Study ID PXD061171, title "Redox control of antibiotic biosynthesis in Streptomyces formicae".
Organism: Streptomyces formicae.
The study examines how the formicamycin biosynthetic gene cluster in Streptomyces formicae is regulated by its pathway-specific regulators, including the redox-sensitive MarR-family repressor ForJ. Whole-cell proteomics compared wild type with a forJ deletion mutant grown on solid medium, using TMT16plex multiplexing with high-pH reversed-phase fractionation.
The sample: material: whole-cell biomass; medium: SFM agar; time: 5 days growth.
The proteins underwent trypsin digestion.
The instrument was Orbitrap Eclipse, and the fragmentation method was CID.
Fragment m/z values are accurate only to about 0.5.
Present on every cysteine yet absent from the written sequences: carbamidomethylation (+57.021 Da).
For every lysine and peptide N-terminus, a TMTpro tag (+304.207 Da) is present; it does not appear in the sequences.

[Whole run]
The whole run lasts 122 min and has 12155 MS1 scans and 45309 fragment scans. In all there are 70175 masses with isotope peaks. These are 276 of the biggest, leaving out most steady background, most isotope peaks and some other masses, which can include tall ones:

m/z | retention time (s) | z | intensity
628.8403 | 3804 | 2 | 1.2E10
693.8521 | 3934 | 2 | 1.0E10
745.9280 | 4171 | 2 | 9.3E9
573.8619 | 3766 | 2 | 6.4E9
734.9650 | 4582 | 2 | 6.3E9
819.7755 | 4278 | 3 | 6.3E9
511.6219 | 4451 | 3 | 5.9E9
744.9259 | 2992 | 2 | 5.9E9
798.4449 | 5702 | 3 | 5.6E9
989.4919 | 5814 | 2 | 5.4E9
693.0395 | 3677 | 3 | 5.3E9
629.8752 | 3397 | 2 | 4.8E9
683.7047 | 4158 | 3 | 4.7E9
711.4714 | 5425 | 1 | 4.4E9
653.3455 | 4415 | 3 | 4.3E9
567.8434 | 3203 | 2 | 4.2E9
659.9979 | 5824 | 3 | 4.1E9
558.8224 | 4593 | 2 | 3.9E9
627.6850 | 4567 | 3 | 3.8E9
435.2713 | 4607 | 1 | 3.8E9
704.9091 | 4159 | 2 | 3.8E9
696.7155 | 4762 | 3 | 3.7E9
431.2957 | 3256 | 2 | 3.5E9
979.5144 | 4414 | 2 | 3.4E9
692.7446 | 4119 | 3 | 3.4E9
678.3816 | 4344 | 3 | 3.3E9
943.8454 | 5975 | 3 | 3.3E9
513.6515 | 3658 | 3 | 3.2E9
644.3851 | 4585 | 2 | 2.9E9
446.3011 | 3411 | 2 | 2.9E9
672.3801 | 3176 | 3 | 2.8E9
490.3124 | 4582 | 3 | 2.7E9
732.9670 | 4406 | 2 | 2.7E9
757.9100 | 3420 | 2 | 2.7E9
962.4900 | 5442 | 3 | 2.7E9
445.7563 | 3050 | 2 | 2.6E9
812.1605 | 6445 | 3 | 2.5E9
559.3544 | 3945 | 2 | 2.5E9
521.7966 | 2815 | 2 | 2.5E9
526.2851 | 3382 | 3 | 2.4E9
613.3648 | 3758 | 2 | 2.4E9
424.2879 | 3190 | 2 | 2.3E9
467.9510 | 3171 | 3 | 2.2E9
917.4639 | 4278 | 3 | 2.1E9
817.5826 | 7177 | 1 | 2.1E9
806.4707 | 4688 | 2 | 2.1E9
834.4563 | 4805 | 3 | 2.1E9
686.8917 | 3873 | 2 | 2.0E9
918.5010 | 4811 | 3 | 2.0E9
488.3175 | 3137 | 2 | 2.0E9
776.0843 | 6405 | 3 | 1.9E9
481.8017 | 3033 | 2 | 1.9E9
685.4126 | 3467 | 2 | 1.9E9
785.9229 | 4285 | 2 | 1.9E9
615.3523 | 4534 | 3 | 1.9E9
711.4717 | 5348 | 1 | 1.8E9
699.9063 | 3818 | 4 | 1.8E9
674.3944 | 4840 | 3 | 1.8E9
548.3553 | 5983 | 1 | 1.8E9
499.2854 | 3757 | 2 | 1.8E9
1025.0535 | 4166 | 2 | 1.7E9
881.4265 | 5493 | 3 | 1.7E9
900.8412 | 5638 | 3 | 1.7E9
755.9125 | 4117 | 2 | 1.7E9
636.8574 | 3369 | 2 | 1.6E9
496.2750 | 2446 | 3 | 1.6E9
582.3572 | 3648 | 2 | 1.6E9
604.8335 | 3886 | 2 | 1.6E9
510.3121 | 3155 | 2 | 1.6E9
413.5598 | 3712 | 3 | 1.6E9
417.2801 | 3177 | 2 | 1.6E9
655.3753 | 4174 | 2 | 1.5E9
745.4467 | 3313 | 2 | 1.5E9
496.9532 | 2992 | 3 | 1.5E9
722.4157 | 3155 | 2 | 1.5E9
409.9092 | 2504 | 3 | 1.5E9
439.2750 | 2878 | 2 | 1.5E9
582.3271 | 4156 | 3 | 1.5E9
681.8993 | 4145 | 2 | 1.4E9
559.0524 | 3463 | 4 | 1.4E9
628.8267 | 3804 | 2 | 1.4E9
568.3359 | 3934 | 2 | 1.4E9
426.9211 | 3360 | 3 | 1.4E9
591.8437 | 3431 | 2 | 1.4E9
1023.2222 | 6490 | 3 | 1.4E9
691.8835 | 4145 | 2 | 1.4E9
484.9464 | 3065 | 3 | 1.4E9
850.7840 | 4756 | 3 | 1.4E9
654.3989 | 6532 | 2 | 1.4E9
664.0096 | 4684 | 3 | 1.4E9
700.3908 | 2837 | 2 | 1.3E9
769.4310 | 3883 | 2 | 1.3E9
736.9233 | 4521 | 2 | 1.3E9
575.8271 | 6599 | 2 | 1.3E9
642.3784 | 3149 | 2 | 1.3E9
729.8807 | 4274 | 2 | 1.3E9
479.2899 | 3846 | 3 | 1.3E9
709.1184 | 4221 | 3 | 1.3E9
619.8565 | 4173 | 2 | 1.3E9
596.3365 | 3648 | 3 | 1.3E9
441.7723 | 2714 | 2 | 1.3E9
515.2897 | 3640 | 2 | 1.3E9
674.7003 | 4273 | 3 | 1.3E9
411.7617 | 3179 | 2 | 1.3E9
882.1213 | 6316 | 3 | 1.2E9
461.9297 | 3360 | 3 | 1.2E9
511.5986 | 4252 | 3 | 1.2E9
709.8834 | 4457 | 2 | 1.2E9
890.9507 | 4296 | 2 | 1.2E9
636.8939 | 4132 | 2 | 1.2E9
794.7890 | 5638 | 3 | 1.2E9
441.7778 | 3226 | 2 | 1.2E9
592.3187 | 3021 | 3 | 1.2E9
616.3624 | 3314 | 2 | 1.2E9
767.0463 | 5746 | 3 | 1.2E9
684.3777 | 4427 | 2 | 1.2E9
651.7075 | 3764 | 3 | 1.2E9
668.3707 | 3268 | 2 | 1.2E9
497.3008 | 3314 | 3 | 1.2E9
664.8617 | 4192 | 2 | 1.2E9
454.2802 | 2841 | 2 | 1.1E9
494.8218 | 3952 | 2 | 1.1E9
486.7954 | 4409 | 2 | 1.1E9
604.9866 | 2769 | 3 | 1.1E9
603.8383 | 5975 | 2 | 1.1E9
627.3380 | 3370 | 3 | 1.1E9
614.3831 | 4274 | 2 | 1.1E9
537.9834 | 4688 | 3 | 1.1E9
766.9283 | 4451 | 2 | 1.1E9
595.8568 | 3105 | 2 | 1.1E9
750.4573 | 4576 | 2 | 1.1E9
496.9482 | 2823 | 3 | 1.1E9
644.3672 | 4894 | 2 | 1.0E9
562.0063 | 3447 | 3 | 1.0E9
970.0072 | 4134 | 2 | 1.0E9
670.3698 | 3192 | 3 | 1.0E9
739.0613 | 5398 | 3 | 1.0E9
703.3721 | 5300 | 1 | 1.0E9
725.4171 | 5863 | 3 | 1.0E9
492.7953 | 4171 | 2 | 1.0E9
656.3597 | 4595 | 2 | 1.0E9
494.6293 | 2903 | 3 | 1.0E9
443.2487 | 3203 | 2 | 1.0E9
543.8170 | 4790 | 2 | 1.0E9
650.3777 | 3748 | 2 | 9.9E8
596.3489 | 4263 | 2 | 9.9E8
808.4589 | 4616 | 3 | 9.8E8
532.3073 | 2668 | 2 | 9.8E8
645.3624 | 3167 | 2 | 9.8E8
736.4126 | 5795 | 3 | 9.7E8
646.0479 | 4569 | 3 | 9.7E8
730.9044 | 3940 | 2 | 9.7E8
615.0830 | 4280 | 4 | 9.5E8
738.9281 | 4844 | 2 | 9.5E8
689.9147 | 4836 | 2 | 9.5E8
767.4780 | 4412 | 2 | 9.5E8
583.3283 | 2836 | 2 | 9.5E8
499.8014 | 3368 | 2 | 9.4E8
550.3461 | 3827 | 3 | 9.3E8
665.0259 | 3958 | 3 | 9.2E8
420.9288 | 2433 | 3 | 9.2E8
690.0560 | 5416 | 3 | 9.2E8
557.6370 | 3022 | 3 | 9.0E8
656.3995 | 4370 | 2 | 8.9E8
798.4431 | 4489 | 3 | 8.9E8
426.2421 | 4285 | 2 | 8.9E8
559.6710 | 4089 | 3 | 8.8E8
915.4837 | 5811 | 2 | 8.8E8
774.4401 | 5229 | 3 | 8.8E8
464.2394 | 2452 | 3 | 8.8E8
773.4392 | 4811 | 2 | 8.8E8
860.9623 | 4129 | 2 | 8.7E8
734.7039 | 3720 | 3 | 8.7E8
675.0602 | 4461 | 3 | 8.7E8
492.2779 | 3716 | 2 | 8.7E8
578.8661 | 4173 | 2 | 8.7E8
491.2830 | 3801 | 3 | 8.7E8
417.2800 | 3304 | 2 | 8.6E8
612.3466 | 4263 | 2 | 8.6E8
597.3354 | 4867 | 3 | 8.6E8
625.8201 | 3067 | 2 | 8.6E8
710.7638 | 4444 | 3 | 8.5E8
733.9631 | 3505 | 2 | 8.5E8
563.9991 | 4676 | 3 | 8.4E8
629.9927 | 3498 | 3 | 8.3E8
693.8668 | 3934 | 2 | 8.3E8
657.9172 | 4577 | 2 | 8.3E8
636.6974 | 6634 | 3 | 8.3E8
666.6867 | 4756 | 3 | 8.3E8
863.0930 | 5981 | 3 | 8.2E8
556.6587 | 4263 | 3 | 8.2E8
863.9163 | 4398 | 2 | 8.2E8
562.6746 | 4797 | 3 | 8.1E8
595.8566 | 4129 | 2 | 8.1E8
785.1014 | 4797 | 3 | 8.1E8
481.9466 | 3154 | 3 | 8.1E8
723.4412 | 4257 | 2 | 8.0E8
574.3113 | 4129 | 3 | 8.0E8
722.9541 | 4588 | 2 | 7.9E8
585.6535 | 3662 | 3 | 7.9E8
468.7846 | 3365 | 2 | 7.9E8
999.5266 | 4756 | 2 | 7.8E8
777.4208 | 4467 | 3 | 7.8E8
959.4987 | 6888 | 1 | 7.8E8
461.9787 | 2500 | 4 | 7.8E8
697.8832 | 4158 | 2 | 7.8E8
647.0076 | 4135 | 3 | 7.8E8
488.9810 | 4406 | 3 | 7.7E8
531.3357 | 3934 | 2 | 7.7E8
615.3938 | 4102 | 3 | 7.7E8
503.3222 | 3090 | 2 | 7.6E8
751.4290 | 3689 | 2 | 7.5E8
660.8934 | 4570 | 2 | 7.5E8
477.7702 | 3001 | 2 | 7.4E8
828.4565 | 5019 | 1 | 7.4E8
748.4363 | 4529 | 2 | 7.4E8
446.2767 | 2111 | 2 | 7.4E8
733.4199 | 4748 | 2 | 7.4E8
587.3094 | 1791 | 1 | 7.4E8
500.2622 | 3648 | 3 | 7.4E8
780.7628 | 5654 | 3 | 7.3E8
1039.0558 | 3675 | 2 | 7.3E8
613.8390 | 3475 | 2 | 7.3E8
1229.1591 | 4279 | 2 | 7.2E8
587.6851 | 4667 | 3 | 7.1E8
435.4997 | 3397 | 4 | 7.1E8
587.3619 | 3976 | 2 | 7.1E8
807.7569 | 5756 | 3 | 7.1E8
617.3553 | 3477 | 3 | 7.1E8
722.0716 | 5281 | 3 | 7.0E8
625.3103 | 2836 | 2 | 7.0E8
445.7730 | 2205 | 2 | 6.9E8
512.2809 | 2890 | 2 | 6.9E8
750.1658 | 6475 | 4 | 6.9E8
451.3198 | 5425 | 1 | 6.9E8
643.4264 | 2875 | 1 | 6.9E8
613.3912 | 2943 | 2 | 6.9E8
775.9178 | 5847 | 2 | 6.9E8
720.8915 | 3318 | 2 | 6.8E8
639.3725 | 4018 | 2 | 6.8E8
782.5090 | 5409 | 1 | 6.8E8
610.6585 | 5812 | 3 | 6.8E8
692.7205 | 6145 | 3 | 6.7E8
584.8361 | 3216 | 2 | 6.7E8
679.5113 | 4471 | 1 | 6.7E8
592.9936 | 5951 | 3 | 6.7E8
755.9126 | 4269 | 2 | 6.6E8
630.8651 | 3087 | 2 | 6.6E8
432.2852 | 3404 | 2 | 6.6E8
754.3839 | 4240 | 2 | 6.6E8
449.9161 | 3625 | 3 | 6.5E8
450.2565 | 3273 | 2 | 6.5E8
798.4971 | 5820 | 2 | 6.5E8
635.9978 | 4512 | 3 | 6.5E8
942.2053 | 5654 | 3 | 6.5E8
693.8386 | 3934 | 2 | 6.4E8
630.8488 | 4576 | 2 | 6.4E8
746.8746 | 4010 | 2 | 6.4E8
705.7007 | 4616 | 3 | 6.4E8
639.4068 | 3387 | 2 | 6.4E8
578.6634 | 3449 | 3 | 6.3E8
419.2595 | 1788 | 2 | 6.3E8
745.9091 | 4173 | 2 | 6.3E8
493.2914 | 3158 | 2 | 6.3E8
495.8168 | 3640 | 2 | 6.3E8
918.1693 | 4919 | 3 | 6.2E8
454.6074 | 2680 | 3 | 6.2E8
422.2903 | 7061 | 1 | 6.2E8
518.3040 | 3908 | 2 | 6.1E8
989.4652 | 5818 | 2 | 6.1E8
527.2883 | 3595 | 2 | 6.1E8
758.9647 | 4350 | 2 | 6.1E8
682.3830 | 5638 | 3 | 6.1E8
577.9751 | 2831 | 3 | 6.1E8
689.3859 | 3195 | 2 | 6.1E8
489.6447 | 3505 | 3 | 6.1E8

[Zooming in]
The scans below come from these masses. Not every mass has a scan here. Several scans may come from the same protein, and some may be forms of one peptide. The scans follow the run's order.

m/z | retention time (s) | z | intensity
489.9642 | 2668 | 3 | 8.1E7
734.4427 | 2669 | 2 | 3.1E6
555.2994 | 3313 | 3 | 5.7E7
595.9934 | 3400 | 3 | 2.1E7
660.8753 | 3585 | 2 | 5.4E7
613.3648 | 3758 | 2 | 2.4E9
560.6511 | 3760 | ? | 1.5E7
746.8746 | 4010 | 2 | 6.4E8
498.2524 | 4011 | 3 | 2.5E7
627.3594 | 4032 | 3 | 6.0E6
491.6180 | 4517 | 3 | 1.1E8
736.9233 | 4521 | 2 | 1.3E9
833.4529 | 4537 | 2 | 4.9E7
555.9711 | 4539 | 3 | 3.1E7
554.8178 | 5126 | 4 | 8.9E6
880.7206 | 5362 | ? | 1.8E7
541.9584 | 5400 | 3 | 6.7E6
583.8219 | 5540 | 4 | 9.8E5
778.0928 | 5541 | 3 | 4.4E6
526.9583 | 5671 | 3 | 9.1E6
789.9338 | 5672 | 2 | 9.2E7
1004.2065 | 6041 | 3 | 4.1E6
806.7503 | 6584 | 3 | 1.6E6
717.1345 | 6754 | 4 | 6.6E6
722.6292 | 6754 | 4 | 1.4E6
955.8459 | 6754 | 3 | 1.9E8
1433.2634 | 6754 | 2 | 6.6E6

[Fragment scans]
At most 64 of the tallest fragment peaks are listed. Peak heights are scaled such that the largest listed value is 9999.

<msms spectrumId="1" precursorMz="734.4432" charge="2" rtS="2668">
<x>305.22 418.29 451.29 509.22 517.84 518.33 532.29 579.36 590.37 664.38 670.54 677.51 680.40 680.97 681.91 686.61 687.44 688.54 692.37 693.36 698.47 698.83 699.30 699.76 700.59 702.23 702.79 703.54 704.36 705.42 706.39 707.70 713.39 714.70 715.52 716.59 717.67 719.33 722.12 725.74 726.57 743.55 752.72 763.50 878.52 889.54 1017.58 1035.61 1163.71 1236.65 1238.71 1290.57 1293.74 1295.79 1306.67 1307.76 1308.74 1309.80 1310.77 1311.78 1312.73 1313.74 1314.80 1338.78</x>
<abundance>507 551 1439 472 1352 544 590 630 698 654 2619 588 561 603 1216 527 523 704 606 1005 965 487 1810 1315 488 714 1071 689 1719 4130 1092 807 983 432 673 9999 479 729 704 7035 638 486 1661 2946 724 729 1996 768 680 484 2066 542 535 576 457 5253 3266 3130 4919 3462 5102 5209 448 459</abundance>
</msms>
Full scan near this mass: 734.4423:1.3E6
Suggested sequence: ERDALQK
Probability: 99%
Fragment assignments: 451.29: y1 | 579.36: y2 | 692.37: y3 | 763.50: y4 | 878.52: y5 | 517.84: y6^2 | 590.37: b2 | 705.42: b3 | 889.54: b5 | 1017.58: b6 | 688.54: b3-NH3 | 677.51: a3 | 725.74: precursor-H2O^2 | 706.39: b3 iso1

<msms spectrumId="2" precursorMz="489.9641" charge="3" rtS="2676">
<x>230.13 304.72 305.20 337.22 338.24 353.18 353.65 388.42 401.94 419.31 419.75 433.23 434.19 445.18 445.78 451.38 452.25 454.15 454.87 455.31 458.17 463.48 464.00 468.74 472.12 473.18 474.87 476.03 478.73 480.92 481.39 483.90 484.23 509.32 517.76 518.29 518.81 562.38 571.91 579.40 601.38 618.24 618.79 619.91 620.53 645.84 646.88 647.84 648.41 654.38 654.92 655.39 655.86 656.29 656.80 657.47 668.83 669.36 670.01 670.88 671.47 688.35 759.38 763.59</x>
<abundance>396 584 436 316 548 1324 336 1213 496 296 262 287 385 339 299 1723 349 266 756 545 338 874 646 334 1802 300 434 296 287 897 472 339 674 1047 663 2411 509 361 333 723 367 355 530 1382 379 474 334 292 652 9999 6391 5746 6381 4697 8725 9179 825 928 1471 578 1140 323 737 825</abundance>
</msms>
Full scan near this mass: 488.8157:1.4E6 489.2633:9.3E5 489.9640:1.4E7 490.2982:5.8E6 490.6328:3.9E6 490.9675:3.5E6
Same neutral mass as scan 1, at another charge and at about the same time. Recurring here: scan 1's y1, y2, y4 and y6^2.
Suggested sequence: ERDALQK
Probability: 90%
Fragment assignments: 451.38: y1 | 579.40: y2 | 763.59: y4 | 518.29: y6^2 | 353.18: b3^2 | 452.25: y1 iso1

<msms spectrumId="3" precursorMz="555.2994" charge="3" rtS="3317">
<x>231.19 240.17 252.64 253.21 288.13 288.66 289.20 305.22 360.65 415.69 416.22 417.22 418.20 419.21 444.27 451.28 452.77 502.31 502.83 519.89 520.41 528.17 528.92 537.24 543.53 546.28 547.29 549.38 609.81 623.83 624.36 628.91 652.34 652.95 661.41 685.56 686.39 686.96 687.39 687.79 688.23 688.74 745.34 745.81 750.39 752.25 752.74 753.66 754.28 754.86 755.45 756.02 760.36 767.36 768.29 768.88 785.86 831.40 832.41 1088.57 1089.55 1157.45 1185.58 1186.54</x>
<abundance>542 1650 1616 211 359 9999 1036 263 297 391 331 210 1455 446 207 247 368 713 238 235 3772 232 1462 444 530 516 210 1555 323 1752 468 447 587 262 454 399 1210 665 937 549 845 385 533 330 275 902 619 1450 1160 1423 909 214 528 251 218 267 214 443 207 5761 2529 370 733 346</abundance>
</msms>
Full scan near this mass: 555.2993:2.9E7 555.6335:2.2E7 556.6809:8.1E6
Suggested sequence: RDGSLAVNEGWR
Probability: 99%
Fragment assignments: 418.20: y3 | 661.41: y5 | 760.36: y6 | 831.40: y7 | 416.22: y7^2 | 1088.57: y10 | 288.66: b2^2 | 452.77: b6^2 | 502.31: b7^2 | 623.83: b9^2 | 652.34: b10^2 | 549.38: precursor-H2O^3 | 419.21: y3 iso1 | 832.41: y7 iso1 | 1089.55: y10 iso1

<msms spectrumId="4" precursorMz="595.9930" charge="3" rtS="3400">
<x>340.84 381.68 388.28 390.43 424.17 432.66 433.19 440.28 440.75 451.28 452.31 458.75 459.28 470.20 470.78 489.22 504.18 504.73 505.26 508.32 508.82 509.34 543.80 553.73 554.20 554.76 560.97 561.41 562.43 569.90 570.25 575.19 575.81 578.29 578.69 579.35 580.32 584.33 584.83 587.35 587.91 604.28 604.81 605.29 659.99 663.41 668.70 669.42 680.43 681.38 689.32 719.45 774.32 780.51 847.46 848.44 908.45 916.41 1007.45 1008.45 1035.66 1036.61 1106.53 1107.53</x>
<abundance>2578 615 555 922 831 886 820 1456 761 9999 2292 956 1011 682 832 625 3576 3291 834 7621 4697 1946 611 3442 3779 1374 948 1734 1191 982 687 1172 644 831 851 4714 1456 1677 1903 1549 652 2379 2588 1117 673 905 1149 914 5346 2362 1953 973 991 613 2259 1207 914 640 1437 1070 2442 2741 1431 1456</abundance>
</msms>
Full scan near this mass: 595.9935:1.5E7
Suggested sequence: ADLDQCVTQK
Probability: 99%
Fragment assignments: 451.28: y1 | 579.35: y2 | 680.43: y3 | 340.84: y3^2 | 390.43: y4^2 | 470.20: y5^2 | 719.45: b4 | 847.46: b5 | 424.17: b5^2 | 1007.45: b6 | 504.18: b6^2 | 1106.53: b7 | 554.20: b7^2 | 663.41: y3-NH3 | 604.28: b3 or b8^2 | 452.31: y1 iso1 | 580.32: y2 iso1 | 681.38: y3 iso1 | 848.44: b5 iso1 | 1008.45: b6 iso1

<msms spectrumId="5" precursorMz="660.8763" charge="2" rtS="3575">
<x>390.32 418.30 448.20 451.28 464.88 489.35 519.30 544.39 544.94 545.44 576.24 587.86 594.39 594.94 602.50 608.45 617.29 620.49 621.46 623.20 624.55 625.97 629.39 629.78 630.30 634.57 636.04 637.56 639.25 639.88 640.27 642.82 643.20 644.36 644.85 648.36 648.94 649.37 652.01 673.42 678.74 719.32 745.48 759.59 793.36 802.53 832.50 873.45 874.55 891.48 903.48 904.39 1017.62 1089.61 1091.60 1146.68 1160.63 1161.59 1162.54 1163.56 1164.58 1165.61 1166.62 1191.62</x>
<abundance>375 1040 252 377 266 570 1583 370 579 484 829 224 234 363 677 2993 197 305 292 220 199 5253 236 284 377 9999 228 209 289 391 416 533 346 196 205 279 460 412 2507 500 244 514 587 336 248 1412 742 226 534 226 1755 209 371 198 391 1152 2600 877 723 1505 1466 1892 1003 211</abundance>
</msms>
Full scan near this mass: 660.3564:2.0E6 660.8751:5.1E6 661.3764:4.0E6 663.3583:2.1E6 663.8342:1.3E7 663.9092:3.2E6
Suggested sequence: LALAESGAER
Probability: 99%
Fragment assignments: 519.30: y5 | 648.36: y6 | 719.32: y7 | 832.50: y8 | 903.48: y9 | 418.30: b1 | 489.35: b2 | 602.50: b3 | 673.42: b4 | 802.53: b5 | 1017.62: b8 | 1146.68: b9 | 630.30: y6-H2O | 390.32: a1 | 652.01: precursor-H2O^2 | 904.39: y9 iso1

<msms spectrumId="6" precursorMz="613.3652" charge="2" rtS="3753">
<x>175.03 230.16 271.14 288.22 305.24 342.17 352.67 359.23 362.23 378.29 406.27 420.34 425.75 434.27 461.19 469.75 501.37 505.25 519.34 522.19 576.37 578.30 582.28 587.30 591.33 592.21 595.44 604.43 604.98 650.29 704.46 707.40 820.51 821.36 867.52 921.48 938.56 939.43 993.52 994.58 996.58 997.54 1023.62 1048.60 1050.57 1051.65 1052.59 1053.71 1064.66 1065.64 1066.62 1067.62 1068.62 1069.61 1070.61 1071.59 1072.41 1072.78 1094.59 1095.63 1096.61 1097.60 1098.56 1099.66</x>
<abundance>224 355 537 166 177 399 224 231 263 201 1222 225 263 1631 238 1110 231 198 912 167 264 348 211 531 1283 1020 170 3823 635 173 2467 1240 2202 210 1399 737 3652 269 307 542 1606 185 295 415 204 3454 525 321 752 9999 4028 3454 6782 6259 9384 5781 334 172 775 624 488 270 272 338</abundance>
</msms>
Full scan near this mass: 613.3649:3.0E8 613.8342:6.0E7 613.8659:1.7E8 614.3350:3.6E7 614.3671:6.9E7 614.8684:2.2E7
Suggested sequence: TLGQYALR
Probability: 99%
Fragment assignments: 175.03: y1 | 288.22: y2 | 359.23: y3 | 707.40: y6 | 820.51: y7 | 406.27: b1 | 519.34: b2 | 576.37: b3 | 704.46: b4 | 867.52: b5 | 938.56: b6 | 1051.65: b7 | 271.14: y2-NH3 | 342.17: y3-NH3 | 501.37: b2-H2O | 921.48: b6-NH3 | 378.29: a1 | 1023.62: a7 | 604.43: precursor-H2O^2 | 821.36: y7 iso1 | 939.43: b6 iso1 | 1052.59: b7 iso1

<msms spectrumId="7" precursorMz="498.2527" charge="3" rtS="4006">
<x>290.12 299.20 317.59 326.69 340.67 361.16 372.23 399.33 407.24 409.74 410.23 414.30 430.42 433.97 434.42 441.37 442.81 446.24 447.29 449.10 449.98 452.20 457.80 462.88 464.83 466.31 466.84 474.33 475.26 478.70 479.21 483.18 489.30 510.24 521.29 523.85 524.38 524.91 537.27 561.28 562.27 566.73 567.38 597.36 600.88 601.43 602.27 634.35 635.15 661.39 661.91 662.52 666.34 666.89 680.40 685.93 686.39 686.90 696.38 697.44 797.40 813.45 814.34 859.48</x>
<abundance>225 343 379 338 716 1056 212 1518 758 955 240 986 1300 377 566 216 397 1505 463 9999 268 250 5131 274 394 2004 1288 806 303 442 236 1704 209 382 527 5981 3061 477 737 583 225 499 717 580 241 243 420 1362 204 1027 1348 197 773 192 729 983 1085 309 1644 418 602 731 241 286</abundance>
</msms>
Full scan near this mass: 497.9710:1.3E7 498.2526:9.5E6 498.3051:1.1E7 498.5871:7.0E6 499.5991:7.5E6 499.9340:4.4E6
Suggested sequence: YEVYCLADR
Probability: 99%
Fragment assignments: 290.12: y2 | 361.16: y3 | 474.33: y4 | 634.35: y5 | 797.40: y6 | 399.33: y6^2 | 449.10: y7^2 | 597.36: b2 | 696.38: b3 | 859.48: b4 | 430.42: b4^2 | 475.26: y4 iso1 | 697.44: b3 iso1

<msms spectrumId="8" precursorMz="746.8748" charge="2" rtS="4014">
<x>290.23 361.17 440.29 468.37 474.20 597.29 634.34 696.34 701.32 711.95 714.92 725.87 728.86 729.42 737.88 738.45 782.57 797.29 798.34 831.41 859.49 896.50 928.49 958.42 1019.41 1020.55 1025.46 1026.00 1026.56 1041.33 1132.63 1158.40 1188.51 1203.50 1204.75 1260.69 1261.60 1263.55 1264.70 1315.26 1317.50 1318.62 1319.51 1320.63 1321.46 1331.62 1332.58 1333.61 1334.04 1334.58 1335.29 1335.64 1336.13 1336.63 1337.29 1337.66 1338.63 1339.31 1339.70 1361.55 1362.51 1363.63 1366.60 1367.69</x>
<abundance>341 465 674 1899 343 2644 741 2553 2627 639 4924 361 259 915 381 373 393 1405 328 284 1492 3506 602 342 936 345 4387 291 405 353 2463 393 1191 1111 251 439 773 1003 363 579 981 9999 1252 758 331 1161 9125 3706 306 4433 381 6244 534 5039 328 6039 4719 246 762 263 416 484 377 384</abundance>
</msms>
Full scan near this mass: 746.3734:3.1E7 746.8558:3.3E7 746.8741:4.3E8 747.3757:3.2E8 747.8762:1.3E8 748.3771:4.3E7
Same neutral mass as scan 7, in a different charge state and at about the same time. The peaks in common include that scan's b2, b3, b4, y2, y3, y4, y5 and y6.
Suggested sequence: YEVYCLADR
Probability: 99%
Fragment assignments: 290.23: y2 | 361.17: y3 | 474.20: y4 | 634.34: y5 | 797.29: y6 | 896.50: y7 | 1025.46: y8 | 468.37: b1 | 597.29: b2 | 696.34: b3 | 859.49: b4 | 1019.41: b5 | 1132.63: b6 | 1203.50: b7 | 1318.62: b8 | 440.29: a1 | 831.41: a4 | 737.88: precursor-H2O^2 | 798.34: y6 iso1 | 1020.55: b5 iso1 | 1319.51: b8 iso1

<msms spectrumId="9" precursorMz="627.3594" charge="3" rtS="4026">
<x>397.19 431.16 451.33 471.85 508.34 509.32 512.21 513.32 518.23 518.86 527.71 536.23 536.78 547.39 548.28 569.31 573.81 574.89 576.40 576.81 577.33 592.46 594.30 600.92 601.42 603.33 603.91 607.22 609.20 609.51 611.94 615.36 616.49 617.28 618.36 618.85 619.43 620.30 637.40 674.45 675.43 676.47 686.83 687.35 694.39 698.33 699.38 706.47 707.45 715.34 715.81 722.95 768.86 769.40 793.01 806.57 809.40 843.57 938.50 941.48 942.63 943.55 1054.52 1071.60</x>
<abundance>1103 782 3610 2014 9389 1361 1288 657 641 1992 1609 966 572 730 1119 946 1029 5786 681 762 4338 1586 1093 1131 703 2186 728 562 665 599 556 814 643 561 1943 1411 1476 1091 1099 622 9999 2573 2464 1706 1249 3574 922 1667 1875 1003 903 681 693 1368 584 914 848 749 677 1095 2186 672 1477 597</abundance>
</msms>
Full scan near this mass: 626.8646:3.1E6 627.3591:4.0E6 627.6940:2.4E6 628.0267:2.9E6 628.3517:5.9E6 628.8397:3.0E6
Suggested sequence: GTLVPAVEDGEGK
Probability: 99%
Fragment assignments: 451.33: y1 | 508.34: y2 | 637.40: y3 | 694.39: y4 | 809.40: y5 | 938.50: y6 | 603.33: y9^2 | 576.40: b3 | 675.43: b4 | 843.57: b6 | 942.63: b7 | 471.85: b7^2 | 1071.60: b8 | 536.23: b8^2 | 686.83: b11^2 | 715.34: b12^2 | 706.47: b12-H2O^2 | 548.28: a3 | 594.30: b9^2 or y9-H2O^2 | 509.32: y2 iso1 | 676.47: b4 iso1 | 943.55: b7 iso1

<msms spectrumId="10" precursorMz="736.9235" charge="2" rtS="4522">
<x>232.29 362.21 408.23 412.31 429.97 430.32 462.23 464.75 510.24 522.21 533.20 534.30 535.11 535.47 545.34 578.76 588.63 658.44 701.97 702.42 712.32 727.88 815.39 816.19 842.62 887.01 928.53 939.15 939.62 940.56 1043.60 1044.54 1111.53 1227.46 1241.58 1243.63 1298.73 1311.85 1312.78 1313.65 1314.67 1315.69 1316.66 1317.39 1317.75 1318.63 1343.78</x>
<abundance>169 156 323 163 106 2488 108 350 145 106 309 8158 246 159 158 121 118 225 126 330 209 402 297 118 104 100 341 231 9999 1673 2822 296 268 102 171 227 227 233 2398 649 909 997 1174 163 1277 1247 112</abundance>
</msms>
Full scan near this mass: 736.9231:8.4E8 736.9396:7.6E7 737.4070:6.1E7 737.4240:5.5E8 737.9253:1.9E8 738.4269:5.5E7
Suggested sequence: GGDPALLDLAAR
Probability: 99%
Fragment assignments: 430.32: y4 | 545.34: y5 | 658.44: y6 | 939.62: y9 | 1111.53: y11 | 362.21: b1 | 534.30: b3 | 702.42: b5 | 815.39: b6 | 928.53: b7 | 1043.60: b8 | 1298.73: b11 | 412.31: y4-H2O | 727.88: precursor-H2O^2 | 535.11: b3 iso1 | 816.19: b6 iso1 | 940.56: y9 iso1 | 1044.54: b8 iso1

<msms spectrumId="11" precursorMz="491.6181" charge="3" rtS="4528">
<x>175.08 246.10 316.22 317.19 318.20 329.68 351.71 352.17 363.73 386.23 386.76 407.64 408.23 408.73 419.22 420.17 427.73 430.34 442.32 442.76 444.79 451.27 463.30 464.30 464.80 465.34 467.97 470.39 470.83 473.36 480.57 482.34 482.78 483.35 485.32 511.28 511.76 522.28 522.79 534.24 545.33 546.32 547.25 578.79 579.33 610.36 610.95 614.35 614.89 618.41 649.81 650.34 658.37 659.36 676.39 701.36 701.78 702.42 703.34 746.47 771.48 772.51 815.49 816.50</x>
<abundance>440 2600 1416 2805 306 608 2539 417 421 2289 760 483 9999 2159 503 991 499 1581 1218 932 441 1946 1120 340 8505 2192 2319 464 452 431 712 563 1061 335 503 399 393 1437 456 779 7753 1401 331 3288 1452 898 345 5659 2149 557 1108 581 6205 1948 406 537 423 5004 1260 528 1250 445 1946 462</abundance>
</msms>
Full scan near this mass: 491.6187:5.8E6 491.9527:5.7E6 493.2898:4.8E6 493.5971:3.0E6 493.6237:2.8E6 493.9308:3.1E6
Same neutral mass as scan 10, in a different charge state and at about the same time. Recurring here: scan 10's b3, b5, b6, y4, y5 and y6.
Suggested sequence: GGDPALLDLAAR
Probability: 99%
Fragment assignments: 175.08: y1 | 246.10: y2 | 317.19: y3 | 430.34: y4 | 545.33: y5 | 658.37: y6 | 329.68: y6^2 | 771.48: y7 | 386.23: y7^2 | 470.39: y9^2 | 419.22: b2 | 534.24: b3 | 316.22: b4^2 | 702.42: b5 | 815.49: b6 | 408.23: b6^2 | 464.80: b7^2 | 522.28: b8^2 | 578.79: b9^2 | 614.35: b10^2 | 649.81: b11^2 | 546.32: y5 iso1 | 659.36: y6 iso1 | 703.34: b5 iso1 | 772.51: y7 iso1 | 816.50: b6 iso1

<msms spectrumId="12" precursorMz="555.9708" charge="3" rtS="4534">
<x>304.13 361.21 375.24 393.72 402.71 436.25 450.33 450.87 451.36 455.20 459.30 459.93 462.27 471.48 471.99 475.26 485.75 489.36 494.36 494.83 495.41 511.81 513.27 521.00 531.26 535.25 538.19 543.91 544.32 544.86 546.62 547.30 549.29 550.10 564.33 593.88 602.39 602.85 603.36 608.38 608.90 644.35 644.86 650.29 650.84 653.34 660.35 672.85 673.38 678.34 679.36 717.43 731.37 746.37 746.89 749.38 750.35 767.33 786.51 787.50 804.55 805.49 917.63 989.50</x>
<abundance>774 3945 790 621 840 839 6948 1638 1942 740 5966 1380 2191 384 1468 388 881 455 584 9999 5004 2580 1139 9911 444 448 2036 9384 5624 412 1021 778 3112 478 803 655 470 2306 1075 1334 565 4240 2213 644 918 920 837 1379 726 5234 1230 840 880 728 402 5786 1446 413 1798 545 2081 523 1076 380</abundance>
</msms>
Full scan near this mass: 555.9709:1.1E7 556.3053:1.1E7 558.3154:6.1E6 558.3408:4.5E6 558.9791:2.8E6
Suggested sequence: LALDSLAESTGER
Probability: 99%
Fragment assignments: 304.13: y2 | 361.21: y3 | 462.27: y4 | 549.29: y5 | 678.34: y6 | 749.38: y7 | 375.24: y7^2 | 475.26: y9^2 | 489.36: b2 | 602.39: b3 | 717.43: b4 | 804.55: b5 | 917.63: b6 | 459.30: b6^2 | 494.83: b7^2 | 602.85: b9^2 | 653.34: b10^2 | 746.37: b12^2 | 531.26: y5-H2O | 660.35: y6-H2O | 731.37: y7-H2O | 786.51: b5-H2O | 450.33: b6-H2O^2 | 593.88: b9-H2O^2 | 644.35: b10-H2O^2 | 550.10: y5 iso1 | 679.36: y6 iso1 | 750.35: y7 iso1 | 787.50: b5-H2O iso1 | 805.49: b5 iso1

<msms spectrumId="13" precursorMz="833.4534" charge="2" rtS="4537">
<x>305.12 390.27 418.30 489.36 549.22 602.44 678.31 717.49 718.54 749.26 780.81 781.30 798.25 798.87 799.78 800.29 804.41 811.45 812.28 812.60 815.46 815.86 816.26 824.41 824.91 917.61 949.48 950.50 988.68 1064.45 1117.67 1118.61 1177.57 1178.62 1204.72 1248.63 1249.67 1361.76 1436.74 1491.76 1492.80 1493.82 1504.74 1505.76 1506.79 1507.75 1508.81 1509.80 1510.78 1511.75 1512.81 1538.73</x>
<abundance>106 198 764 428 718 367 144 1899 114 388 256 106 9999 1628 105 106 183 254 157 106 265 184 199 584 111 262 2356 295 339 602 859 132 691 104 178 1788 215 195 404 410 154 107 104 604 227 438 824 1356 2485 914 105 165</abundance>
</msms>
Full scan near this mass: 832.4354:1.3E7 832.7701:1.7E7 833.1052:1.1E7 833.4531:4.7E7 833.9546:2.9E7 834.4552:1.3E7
Same neutral mass as scan 12, in a different charge state and at about the same time. Recurring here: scan 12's b2, b3, b4, b6, y5 and y7.
Suggested sequence: LALDSLAESTGER
Probability: 99%
Fragment assignments: 549.22: y5 | 749.26: y7 | 949.48: y9 | 1064.45: y10 | 1177.57: y11 | 1248.63: y12 | 418.30: b1 | 489.36: b2 | 602.44: b3 | 717.49: b4 | 917.61: b6 | 988.68: b7 | 1117.67: b8 | 1204.72: b9 | 1491.76: b12 | 824.41: precursor-H2O^2 | 718.54: b4 iso1 | 950.50: y9 iso1 | 1118.61: b8 iso1 | 1178.62: y11 iso1 | 1249.67: y12 iso1 | 1492.80: b12 iso1

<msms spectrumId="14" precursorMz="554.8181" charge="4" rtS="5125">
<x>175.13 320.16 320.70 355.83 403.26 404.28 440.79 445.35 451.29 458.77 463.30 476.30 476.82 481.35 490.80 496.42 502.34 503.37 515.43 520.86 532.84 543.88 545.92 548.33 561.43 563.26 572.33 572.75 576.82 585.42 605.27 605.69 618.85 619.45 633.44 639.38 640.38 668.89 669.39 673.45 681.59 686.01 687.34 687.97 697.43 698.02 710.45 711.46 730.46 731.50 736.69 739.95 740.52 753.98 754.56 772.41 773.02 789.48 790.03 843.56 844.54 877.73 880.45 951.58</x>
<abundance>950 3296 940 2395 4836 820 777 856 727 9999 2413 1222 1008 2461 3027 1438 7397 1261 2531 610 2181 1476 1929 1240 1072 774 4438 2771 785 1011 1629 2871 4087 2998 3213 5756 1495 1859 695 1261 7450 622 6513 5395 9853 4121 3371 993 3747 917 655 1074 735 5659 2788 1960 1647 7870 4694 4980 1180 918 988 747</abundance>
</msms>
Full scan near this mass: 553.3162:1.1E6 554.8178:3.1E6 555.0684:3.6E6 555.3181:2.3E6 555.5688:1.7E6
Suggested sequence: GTPLGLHDGLAGIAHVLDR
Probability: 99%
Fragment assignments: 175.13: y1 | 403.26: y3 | 502.34: y4 | 639.38: y5 | 320.16: y5^2 | 710.45: y6 | 880.45: y8 | 440.79: y8^2 | 951.58: y9 | 476.30: y9^2 | 532.84: y10^2 | 561.43: y11^2 | 618.85: y12^2 | 687.34: y13^2 | 458.77: y13^3 | 496.42: y14^3 | 772.41: y15^2 | 515.43: y15^3 | 877.73: y17^2 | 585.42: y17^3 | 463.30: b2 | 673.45: b4 | 730.46: b5 | 843.56: b6 | 490.80: b7^2 | 548.33: b8^2 | 576.82: b9^2 | 633.44: b10^2 | 668.89: b11^2 | 697.43: b12^2 | 753.98: b13^2 | 789.48: b14^2 | 572.33: b15^3 | 605.69: b16^3 | 681.59: b18^3 | 445.35: b2-H2O | 355.83: y6^2 or y10^3 | 404.28: y3 iso1 | 503.37: y4 iso1 | 640.38: y5 iso1 | 711.46: y6 iso1 | 731.50: b5 iso1 | 844.54: b6 iso1

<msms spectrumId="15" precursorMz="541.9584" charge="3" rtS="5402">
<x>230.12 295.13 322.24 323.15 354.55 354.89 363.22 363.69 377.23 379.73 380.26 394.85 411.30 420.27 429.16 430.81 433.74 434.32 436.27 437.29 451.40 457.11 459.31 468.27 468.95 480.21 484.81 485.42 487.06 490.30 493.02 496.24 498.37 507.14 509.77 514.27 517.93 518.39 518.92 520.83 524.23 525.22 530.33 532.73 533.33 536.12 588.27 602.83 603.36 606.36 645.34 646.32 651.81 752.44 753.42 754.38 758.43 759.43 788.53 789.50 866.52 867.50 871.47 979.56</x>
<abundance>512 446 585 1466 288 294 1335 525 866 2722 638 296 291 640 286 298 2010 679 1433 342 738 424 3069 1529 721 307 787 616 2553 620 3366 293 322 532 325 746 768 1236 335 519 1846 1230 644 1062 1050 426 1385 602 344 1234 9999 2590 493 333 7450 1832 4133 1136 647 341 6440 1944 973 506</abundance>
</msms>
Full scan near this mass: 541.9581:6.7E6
Suggested sequence: DWFLLGEHRF
Probability: 99%
Fragment assignments: 322.24: y2 | 459.31: y3 | 230.12: y3^2 | 588.27: y4 | 645.34: y5 | 323.15: y5^2 | 758.43: y6 | 379.73: y6^2 | 871.47: y7 | 436.27: y7^2 | 602.83: y9^2 | 420.27: b1 | 606.36: b2 | 753.42: b3 | 377.23: b3^2 | 866.52: b4 | 433.74: b4^2 | 979.56: b5 | 490.30: b5^2 | 487.06: b9^3 | 646.32: y5 iso1 | 754.38: b3 iso1 | 759.43: y6 iso1 | 867.50: b4 iso1

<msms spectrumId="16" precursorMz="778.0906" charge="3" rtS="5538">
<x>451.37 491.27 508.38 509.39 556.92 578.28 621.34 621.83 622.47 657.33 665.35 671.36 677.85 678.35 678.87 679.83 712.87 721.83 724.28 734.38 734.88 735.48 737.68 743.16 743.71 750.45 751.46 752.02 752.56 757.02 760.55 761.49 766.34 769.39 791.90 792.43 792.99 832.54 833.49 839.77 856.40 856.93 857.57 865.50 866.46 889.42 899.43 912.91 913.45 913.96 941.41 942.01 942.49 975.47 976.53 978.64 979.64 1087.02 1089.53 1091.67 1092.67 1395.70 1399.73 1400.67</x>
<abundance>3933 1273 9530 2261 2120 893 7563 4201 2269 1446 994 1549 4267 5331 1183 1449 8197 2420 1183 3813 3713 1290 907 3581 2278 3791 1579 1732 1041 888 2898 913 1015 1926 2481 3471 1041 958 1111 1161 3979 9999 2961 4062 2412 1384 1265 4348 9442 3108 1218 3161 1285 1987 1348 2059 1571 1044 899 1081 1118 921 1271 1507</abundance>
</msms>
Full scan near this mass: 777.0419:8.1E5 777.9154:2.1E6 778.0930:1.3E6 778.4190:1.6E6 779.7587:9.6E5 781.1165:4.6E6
Suggested sequence: ADENQLHELLDELGK
Probability: 99%
Fragment assignments: 451.37: y1 | 508.38: y2 | 750.45: y4 | 865.50: y5 | 978.64: y6 | 1091.67: y7 | 491.27: b2 | 975.47: b6 | 556.92: b7^2 | 678.35: b9^2 | 734.88: b10^2 | 791.90: b11^2 | 856.40: b12^2 | 913.45: b13^2 | 941.41: b14^2 | 621.34: y3 or b8^2 | 509.39: y2 iso1 | 751.46: y4 iso1 | 866.46: y5 iso1 | 976.53: b6 iso1 | 979.64: y6 iso1

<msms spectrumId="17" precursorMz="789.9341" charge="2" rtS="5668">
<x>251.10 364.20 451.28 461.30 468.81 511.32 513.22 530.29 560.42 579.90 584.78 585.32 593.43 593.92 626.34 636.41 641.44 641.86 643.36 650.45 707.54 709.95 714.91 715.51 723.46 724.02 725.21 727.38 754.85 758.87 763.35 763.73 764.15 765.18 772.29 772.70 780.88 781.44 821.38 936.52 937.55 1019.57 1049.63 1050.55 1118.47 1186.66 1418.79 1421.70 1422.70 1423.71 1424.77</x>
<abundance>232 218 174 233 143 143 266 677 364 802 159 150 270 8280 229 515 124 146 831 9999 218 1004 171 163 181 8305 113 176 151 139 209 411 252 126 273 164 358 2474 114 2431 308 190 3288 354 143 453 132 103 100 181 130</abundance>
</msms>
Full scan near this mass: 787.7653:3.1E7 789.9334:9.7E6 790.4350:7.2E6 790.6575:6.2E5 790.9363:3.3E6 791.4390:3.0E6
Suggested sequence: GVVFNDLHLFN
Probability: 99%
Fragment assignments: 530.29: y4 | 643.36: y5 | 461.30: b2 | 560.42: b3 | 707.54: b4 | 936.52: b6 | 1049.63: b7 | 1186.66: b8 | 593.92: b8^2 | 650.45: b9^2 | 724.02: b10^2 | 513.22: y4-NH3 | 626.34: y5-NH3 | 780.88: precursor-H2O^2 | 937.55: b6 iso1 | 1050.55: b7 iso1

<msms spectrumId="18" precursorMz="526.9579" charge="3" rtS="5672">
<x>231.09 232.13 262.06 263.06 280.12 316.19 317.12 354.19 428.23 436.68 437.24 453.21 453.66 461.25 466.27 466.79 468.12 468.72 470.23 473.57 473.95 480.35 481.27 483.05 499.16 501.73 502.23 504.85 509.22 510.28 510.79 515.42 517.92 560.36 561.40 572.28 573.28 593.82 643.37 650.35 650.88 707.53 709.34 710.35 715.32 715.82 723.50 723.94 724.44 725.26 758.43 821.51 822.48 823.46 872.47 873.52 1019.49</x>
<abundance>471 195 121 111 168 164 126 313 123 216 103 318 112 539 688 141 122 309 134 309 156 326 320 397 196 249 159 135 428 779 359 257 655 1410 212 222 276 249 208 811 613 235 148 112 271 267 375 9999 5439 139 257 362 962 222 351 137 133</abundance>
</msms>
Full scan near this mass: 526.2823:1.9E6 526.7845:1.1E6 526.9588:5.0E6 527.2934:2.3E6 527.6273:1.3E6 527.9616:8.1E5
Same neutral mass as scan 17, in a different charge state and at about the same time. Recurring here: that scan's b2, b3, b4, b8^2, b9^2, b10^2 and y5.
Suggested sequence: GVVFNDLHLFN
Probability: 99%
Fragment assignments: 643.37: y5 | 758.43: y6 | 872.47: y7 | 436.68: y7^2 | 510.28: y8^2 | 461.25: b2 | 560.36: b3 | 707.53: b4 | 821.51: b5 | 468.72: b6^2 | 593.82: b8^2 | 650.35: b9^2 | 723.94: b10^2 | 561.40: b3 iso1 | 873.52: y7 iso1

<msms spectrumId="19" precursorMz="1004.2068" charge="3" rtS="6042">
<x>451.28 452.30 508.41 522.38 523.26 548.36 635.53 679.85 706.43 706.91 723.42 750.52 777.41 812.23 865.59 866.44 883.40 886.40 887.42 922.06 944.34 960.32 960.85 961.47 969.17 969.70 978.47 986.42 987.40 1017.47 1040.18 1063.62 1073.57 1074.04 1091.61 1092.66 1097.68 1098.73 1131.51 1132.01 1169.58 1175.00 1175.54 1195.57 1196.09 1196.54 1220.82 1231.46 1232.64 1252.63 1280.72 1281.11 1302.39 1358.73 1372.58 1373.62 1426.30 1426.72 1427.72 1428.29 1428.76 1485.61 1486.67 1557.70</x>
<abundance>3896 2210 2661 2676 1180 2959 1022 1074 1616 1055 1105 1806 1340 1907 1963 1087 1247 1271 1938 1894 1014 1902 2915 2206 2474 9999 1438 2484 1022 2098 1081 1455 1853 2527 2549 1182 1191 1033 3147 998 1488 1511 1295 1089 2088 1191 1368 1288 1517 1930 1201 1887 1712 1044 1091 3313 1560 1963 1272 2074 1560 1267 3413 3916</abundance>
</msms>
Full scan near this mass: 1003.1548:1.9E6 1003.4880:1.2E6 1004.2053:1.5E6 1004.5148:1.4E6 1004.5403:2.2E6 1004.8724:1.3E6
Against scan 16, the neutral mass is about 678.35 Da heavier. The peaks in common include that scan's y1, y2, y4, y5, y6 and y7. Moved by the same mass, divided by the ion's charge: scan 16's b2 to 1169.58 (b8 here), b9^2 to 1017.47 (b15^2 here), b10^2 to 1074.04 (b16^2 here), b11^2 to 1131.51 (b17^2 here), b13^2 to 1252.63 (b19^2 here).
Suggested sequence: FATVYPADENQLHELLDELGK
Probability: 99%
Fragment assignments: 451.28: y1 | 508.41: y2 | 750.52: y4 | 865.59: y5 | 978.47: y6 | 1091.61: y7 | 1220.82: y8 | 723.42: b4 | 886.40: b5 | 1169.58: b8 | 706.91: b10^2 | 960.85: b14^2 | 1017.47: b15^2 | 1074.04: b16^2 | 1131.51: b17^2 | 1196.09: b18^2 | 1252.63: b19^2 | 1281.11: b20^2 | 961.47: y6-NH3 | 866.44: y5 iso1 | 1092.66: y7 iso1

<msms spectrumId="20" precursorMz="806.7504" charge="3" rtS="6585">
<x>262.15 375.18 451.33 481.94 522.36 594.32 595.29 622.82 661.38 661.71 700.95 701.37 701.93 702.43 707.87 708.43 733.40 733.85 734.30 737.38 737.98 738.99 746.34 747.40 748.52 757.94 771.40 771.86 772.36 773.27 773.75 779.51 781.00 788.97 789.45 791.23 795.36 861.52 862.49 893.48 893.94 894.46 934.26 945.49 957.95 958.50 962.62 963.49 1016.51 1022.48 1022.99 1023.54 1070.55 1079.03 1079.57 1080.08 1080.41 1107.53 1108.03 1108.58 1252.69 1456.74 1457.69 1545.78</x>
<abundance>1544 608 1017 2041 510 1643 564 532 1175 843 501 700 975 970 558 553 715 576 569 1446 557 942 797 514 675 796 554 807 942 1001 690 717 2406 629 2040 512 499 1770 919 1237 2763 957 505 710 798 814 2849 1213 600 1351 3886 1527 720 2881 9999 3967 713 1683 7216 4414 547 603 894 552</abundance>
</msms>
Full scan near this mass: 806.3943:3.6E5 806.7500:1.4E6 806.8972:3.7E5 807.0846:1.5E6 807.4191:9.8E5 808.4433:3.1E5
Suggested sequence: STTPGITPEDVAAQIEELGW
Probability: 90%
Fragment assignments: 262.15: y2 | 375.18: y3 | 746.34: y6 | 945.49: y8 | 1016.51: y9 | 1456.74: y13 | 594.32: b3 | 748.52: b5 | 861.52: b6 | 962.62: b7 | 481.94: b7^2 | 701.93: b11^2 | 737.38: b12^2 | 773.27: b13^2 | 893.94: b15^2 | 958.50: b16^2 | 1022.99: b17^2 | 1079.03: b18^2 | 1108.03: b19^2 | 595.29: b3 iso1 | 862.49: b6 iso1 | 963.49: b7 iso1

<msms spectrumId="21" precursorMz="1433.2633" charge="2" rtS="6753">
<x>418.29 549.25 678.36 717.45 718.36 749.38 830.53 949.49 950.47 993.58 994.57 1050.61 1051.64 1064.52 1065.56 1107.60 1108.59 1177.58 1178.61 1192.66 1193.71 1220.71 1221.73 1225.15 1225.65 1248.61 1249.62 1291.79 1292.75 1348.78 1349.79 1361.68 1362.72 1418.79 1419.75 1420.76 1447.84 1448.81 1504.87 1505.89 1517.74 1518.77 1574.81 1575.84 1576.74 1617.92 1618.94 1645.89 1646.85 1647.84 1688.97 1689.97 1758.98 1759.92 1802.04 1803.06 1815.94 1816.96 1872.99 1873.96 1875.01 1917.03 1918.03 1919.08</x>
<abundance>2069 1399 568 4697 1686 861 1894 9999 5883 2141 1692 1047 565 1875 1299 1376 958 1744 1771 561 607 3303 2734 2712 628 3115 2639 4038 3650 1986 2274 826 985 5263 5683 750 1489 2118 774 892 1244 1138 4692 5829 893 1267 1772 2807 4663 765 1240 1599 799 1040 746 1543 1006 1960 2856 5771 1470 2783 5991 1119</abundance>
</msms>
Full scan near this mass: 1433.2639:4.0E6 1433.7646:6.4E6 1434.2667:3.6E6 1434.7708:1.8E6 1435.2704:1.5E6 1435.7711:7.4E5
Compared with scan 13, the neutral mass is about 1199.62 Da heavier. Shared peaks include scan 13's b1, y5, y7, y9, y10, y11 and y12. Moved by the same mass: that scan's b2 to 1688.97 (b15 here), b3 to 1802.04 (b16 here), b4 to 1917.03 (b17 here).
Suggested sequence: LPSDLYGGLAGVGLALDSLAESTGER
Probability: 99%
Fragment assignments: 549.25: y5 | 678.36: y6 | 749.38: y7 | 949.49: y9 | 1064.52: y10 | 1177.58: y11 | 1248.61: y12 | 1361.68: y13 | 1418.79: y14 | 1517.74: y15 | 1574.81: y16 | 1645.89: y17 | 1758.98: y18 | 1815.94: y19 | 1872.99: y20 | 418.29: b1 | 717.45: b4 | 830.53: b5 | 993.58: b6 | 1050.61: b7 | 1107.60: b8 | 1220.71: b9 | 1291.79: b10 | 1348.78: b11 | 1447.84: b12 | 1504.87: b13 | 1617.92: b14 | 1688.97: b15 | 1802.04: b16 | 1917.03: b17 | 1192.66: a9 | 1419.75: a12 | 718.36: b4 iso1 | 950.47: y9 iso1 | 994.57: b6 iso1 | 1051.64: b7 iso1 | 1065.56: y10 iso1 | 1108.59: b8 iso1 | 1221.73: b9 iso1 | 1249.62: y12 iso1 | 1292.75: b10 iso1 | 1505.89: b13 iso1 | 1518.77: y15 iso1 | 1689.97: b15 iso1 | 1759.92: y18 iso1

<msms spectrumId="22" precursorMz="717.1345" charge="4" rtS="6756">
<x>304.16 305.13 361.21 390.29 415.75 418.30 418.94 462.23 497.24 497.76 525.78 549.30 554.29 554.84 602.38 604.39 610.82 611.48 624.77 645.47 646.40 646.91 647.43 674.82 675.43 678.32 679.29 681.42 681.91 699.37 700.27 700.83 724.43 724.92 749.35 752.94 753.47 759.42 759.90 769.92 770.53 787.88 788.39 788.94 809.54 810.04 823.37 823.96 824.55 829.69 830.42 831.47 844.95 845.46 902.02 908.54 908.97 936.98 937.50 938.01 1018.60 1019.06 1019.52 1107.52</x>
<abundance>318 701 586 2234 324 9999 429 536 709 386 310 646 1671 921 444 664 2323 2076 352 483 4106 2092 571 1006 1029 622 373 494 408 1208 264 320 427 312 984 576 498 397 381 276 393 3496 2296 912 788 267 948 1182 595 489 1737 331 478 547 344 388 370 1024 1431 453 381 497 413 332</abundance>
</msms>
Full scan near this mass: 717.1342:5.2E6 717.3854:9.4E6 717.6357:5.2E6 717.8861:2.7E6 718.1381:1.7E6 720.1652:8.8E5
The same neutral mass as scan 21, at another charge and at about the same time. The peaks in common include scan 21's b1, b5, b8, y5, y6 and y7.
Suggested sequence: LPSDLYGGLAGVGLALDSLAESTGER
Probability: 99%
Fragment assignments: 304.16: y2 | 361.21: y3 | 462.23: y4 | 549.30: y5 | 678.32: y6 | 749.35: y7 | 681.42: y13^2 | 759.42: y15^2 | 787.88: y16^2 | 823.37: y17^2 | 908.54: y19^2 | 936.98: y20^2 | 1018.60: y21^2 | 418.30: b1 | 602.38: b3 | 830.42: b5 | 1107.52: b8 | 554.29: b8^2 | 610.82: b9^2 | 646.40: b10^2 | 752.94: b13^2 | 699.37: b4-H2O | 390.29: a1 | 700.27: b4-H2O iso1 | 831.47: b5 iso1

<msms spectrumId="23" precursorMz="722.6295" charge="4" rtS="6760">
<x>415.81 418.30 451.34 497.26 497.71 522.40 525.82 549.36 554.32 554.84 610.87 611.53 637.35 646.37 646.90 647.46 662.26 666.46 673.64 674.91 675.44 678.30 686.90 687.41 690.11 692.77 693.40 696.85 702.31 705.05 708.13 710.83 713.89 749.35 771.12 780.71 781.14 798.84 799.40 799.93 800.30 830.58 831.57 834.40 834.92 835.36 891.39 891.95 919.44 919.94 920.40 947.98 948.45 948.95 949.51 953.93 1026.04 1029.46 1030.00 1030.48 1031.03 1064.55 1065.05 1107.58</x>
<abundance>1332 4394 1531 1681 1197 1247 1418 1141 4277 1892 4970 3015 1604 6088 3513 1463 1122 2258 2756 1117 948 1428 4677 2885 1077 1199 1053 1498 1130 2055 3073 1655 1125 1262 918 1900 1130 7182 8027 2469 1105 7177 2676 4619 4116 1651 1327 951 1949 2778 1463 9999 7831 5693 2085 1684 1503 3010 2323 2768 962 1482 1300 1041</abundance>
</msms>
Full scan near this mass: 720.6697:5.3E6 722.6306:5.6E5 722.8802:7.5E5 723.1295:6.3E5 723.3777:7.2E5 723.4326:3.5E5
Suggested sequence: LPSDLYGGLAGVGLALDSLAESTGER + a sodium ion in place of a proton (+21.982 Da) (site open)
Probability: 40%
Fragment assignments: 549.36: y5 | 678.30: y6 | 749.35: y7 | 799.40: y16^2 | 834.40: y17^2 | 919.44: y19^2 | 947.98: y20^2 | 1029.46: y21^2 | 418.30: b1 | 830.58: b5 | 1107.58: b8 | 497.26: b2-H2O or b6^2 | 831.57: b5 iso1

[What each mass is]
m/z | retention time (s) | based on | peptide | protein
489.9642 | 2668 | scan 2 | ERDALQK | non-specific serine/threonine protein kinase (A0A291Q7F2)
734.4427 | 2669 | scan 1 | ERDALQK | non-specific serine/threonine protein kinase (A0A291Q7F2)
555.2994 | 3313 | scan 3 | RDGSLAVNEGWR | non-specific serine/threonine protein kinase (A0A291Q7F2)
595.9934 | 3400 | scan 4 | ADLDQCVTQK | non-specific serine/threonine protein kinase (A0A291Q7F2)
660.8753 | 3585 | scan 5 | LALAESGAER | non-specific serine/threonine protein kinase (A0A291Q7F2)
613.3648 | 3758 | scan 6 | TLGQYALR | non-specific serine/threonine protein kinase (A0A291Q7F2)
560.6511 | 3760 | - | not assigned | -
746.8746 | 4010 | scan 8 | YEVYCLADR | non-specific serine/threonine protein kinase (A0A291Q7F2)
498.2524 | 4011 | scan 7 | YEVYCLADR | non-specific serine/threonine protein kinase (A0A291Q7F2)
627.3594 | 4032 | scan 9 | GTLVPAVEDGEGK | non-specific serine/threonine protein kinase (A0A291Q7F2)
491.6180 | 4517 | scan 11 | GGDPALLDLAAR | non-specific serine/threonine protein kinase (A0A291Q7F2)
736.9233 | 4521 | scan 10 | GGDPALLDLAAR | non-specific serine/threonine protein kinase (A0A291Q7F2)
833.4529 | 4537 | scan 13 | LALDSLAESTGER | non-specific serine/threonine protein kinase (A0A291Q7F2)
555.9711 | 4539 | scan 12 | LALDSLAESTGER | non-specific serine/threonine protein kinase (A0A291Q7F2)
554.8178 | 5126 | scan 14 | GTPLGLHDGLAGIAHVLDR | non-specific serine/threonine protein kinase (A0A291Q7F2)
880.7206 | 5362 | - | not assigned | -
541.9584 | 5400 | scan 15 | DWFLLGEHRF | non-specific serine/threonine protein kinase (A0A291Q7F2)
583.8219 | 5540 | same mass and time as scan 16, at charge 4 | ADENQLHELLDELGK | non-specific serine/threonine protein kinase (A0A291Q7F2)
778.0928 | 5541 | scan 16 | ADENQLHELLDELGK | non-specific serine/threonine protein kinase (A0A291Q7F2)
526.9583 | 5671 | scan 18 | GVVFNDLHLFN | non-specific serine/threonine protein kinase (A0A291Q7F2)
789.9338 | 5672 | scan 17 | GVVFNDLHLFN | non-specific serine/threonine protein kinase (A0A291Q7F2)
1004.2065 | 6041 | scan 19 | FATVYPADENQLHELLDELGK | non-specific serine/threonine protein kinase (A0A291Q7F2)
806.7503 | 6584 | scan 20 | STTPGITPEDVAAQIEELGW | non-specific serine/threonine protein kinase (A0A291Q7F2)
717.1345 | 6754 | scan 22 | LPSDLYGGLAGVGLALDSLAESTGER | non-specific serine/threonine protein kinase (A0A291Q7F2)
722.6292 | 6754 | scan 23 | LPSDLYGGLAGVGLALDSLAESTGER + a sodium ion in place of a proton (+21.982 Da) (site open) (only a guess) | non-specific serine/threonine protein kinase (A0A291Q7F2), if the peptide is right
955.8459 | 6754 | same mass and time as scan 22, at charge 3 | LPSDLYGGLAGVGLALDSLAESTGER | non-specific serine/threonine protein kinase (A0A291Q7F2)
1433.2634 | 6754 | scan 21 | LPSDLYGGLAGVGLALDSLAESTGER | non-specific serine/threonine protein kinase (A0A291Q7F2)

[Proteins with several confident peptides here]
- Scans 1, 2, 3, 4, 5, 6, 7, 8, 9, 10, 11, 12, 13, 14, 15, 16, 17, 18, 19, 20, 21 and 22: 16 peptides of non-specific serine/threonine protein kinase (KY5_2389c, A0A291Q7F2). These scans cover residues 5-13, 127-147, 185-197, 287-293, 305-314, 370-380, 586-595, 613-631, 653-686, 728-739, 743-764 and 827-846 of its 910 residues. Scan 23 may belong here too.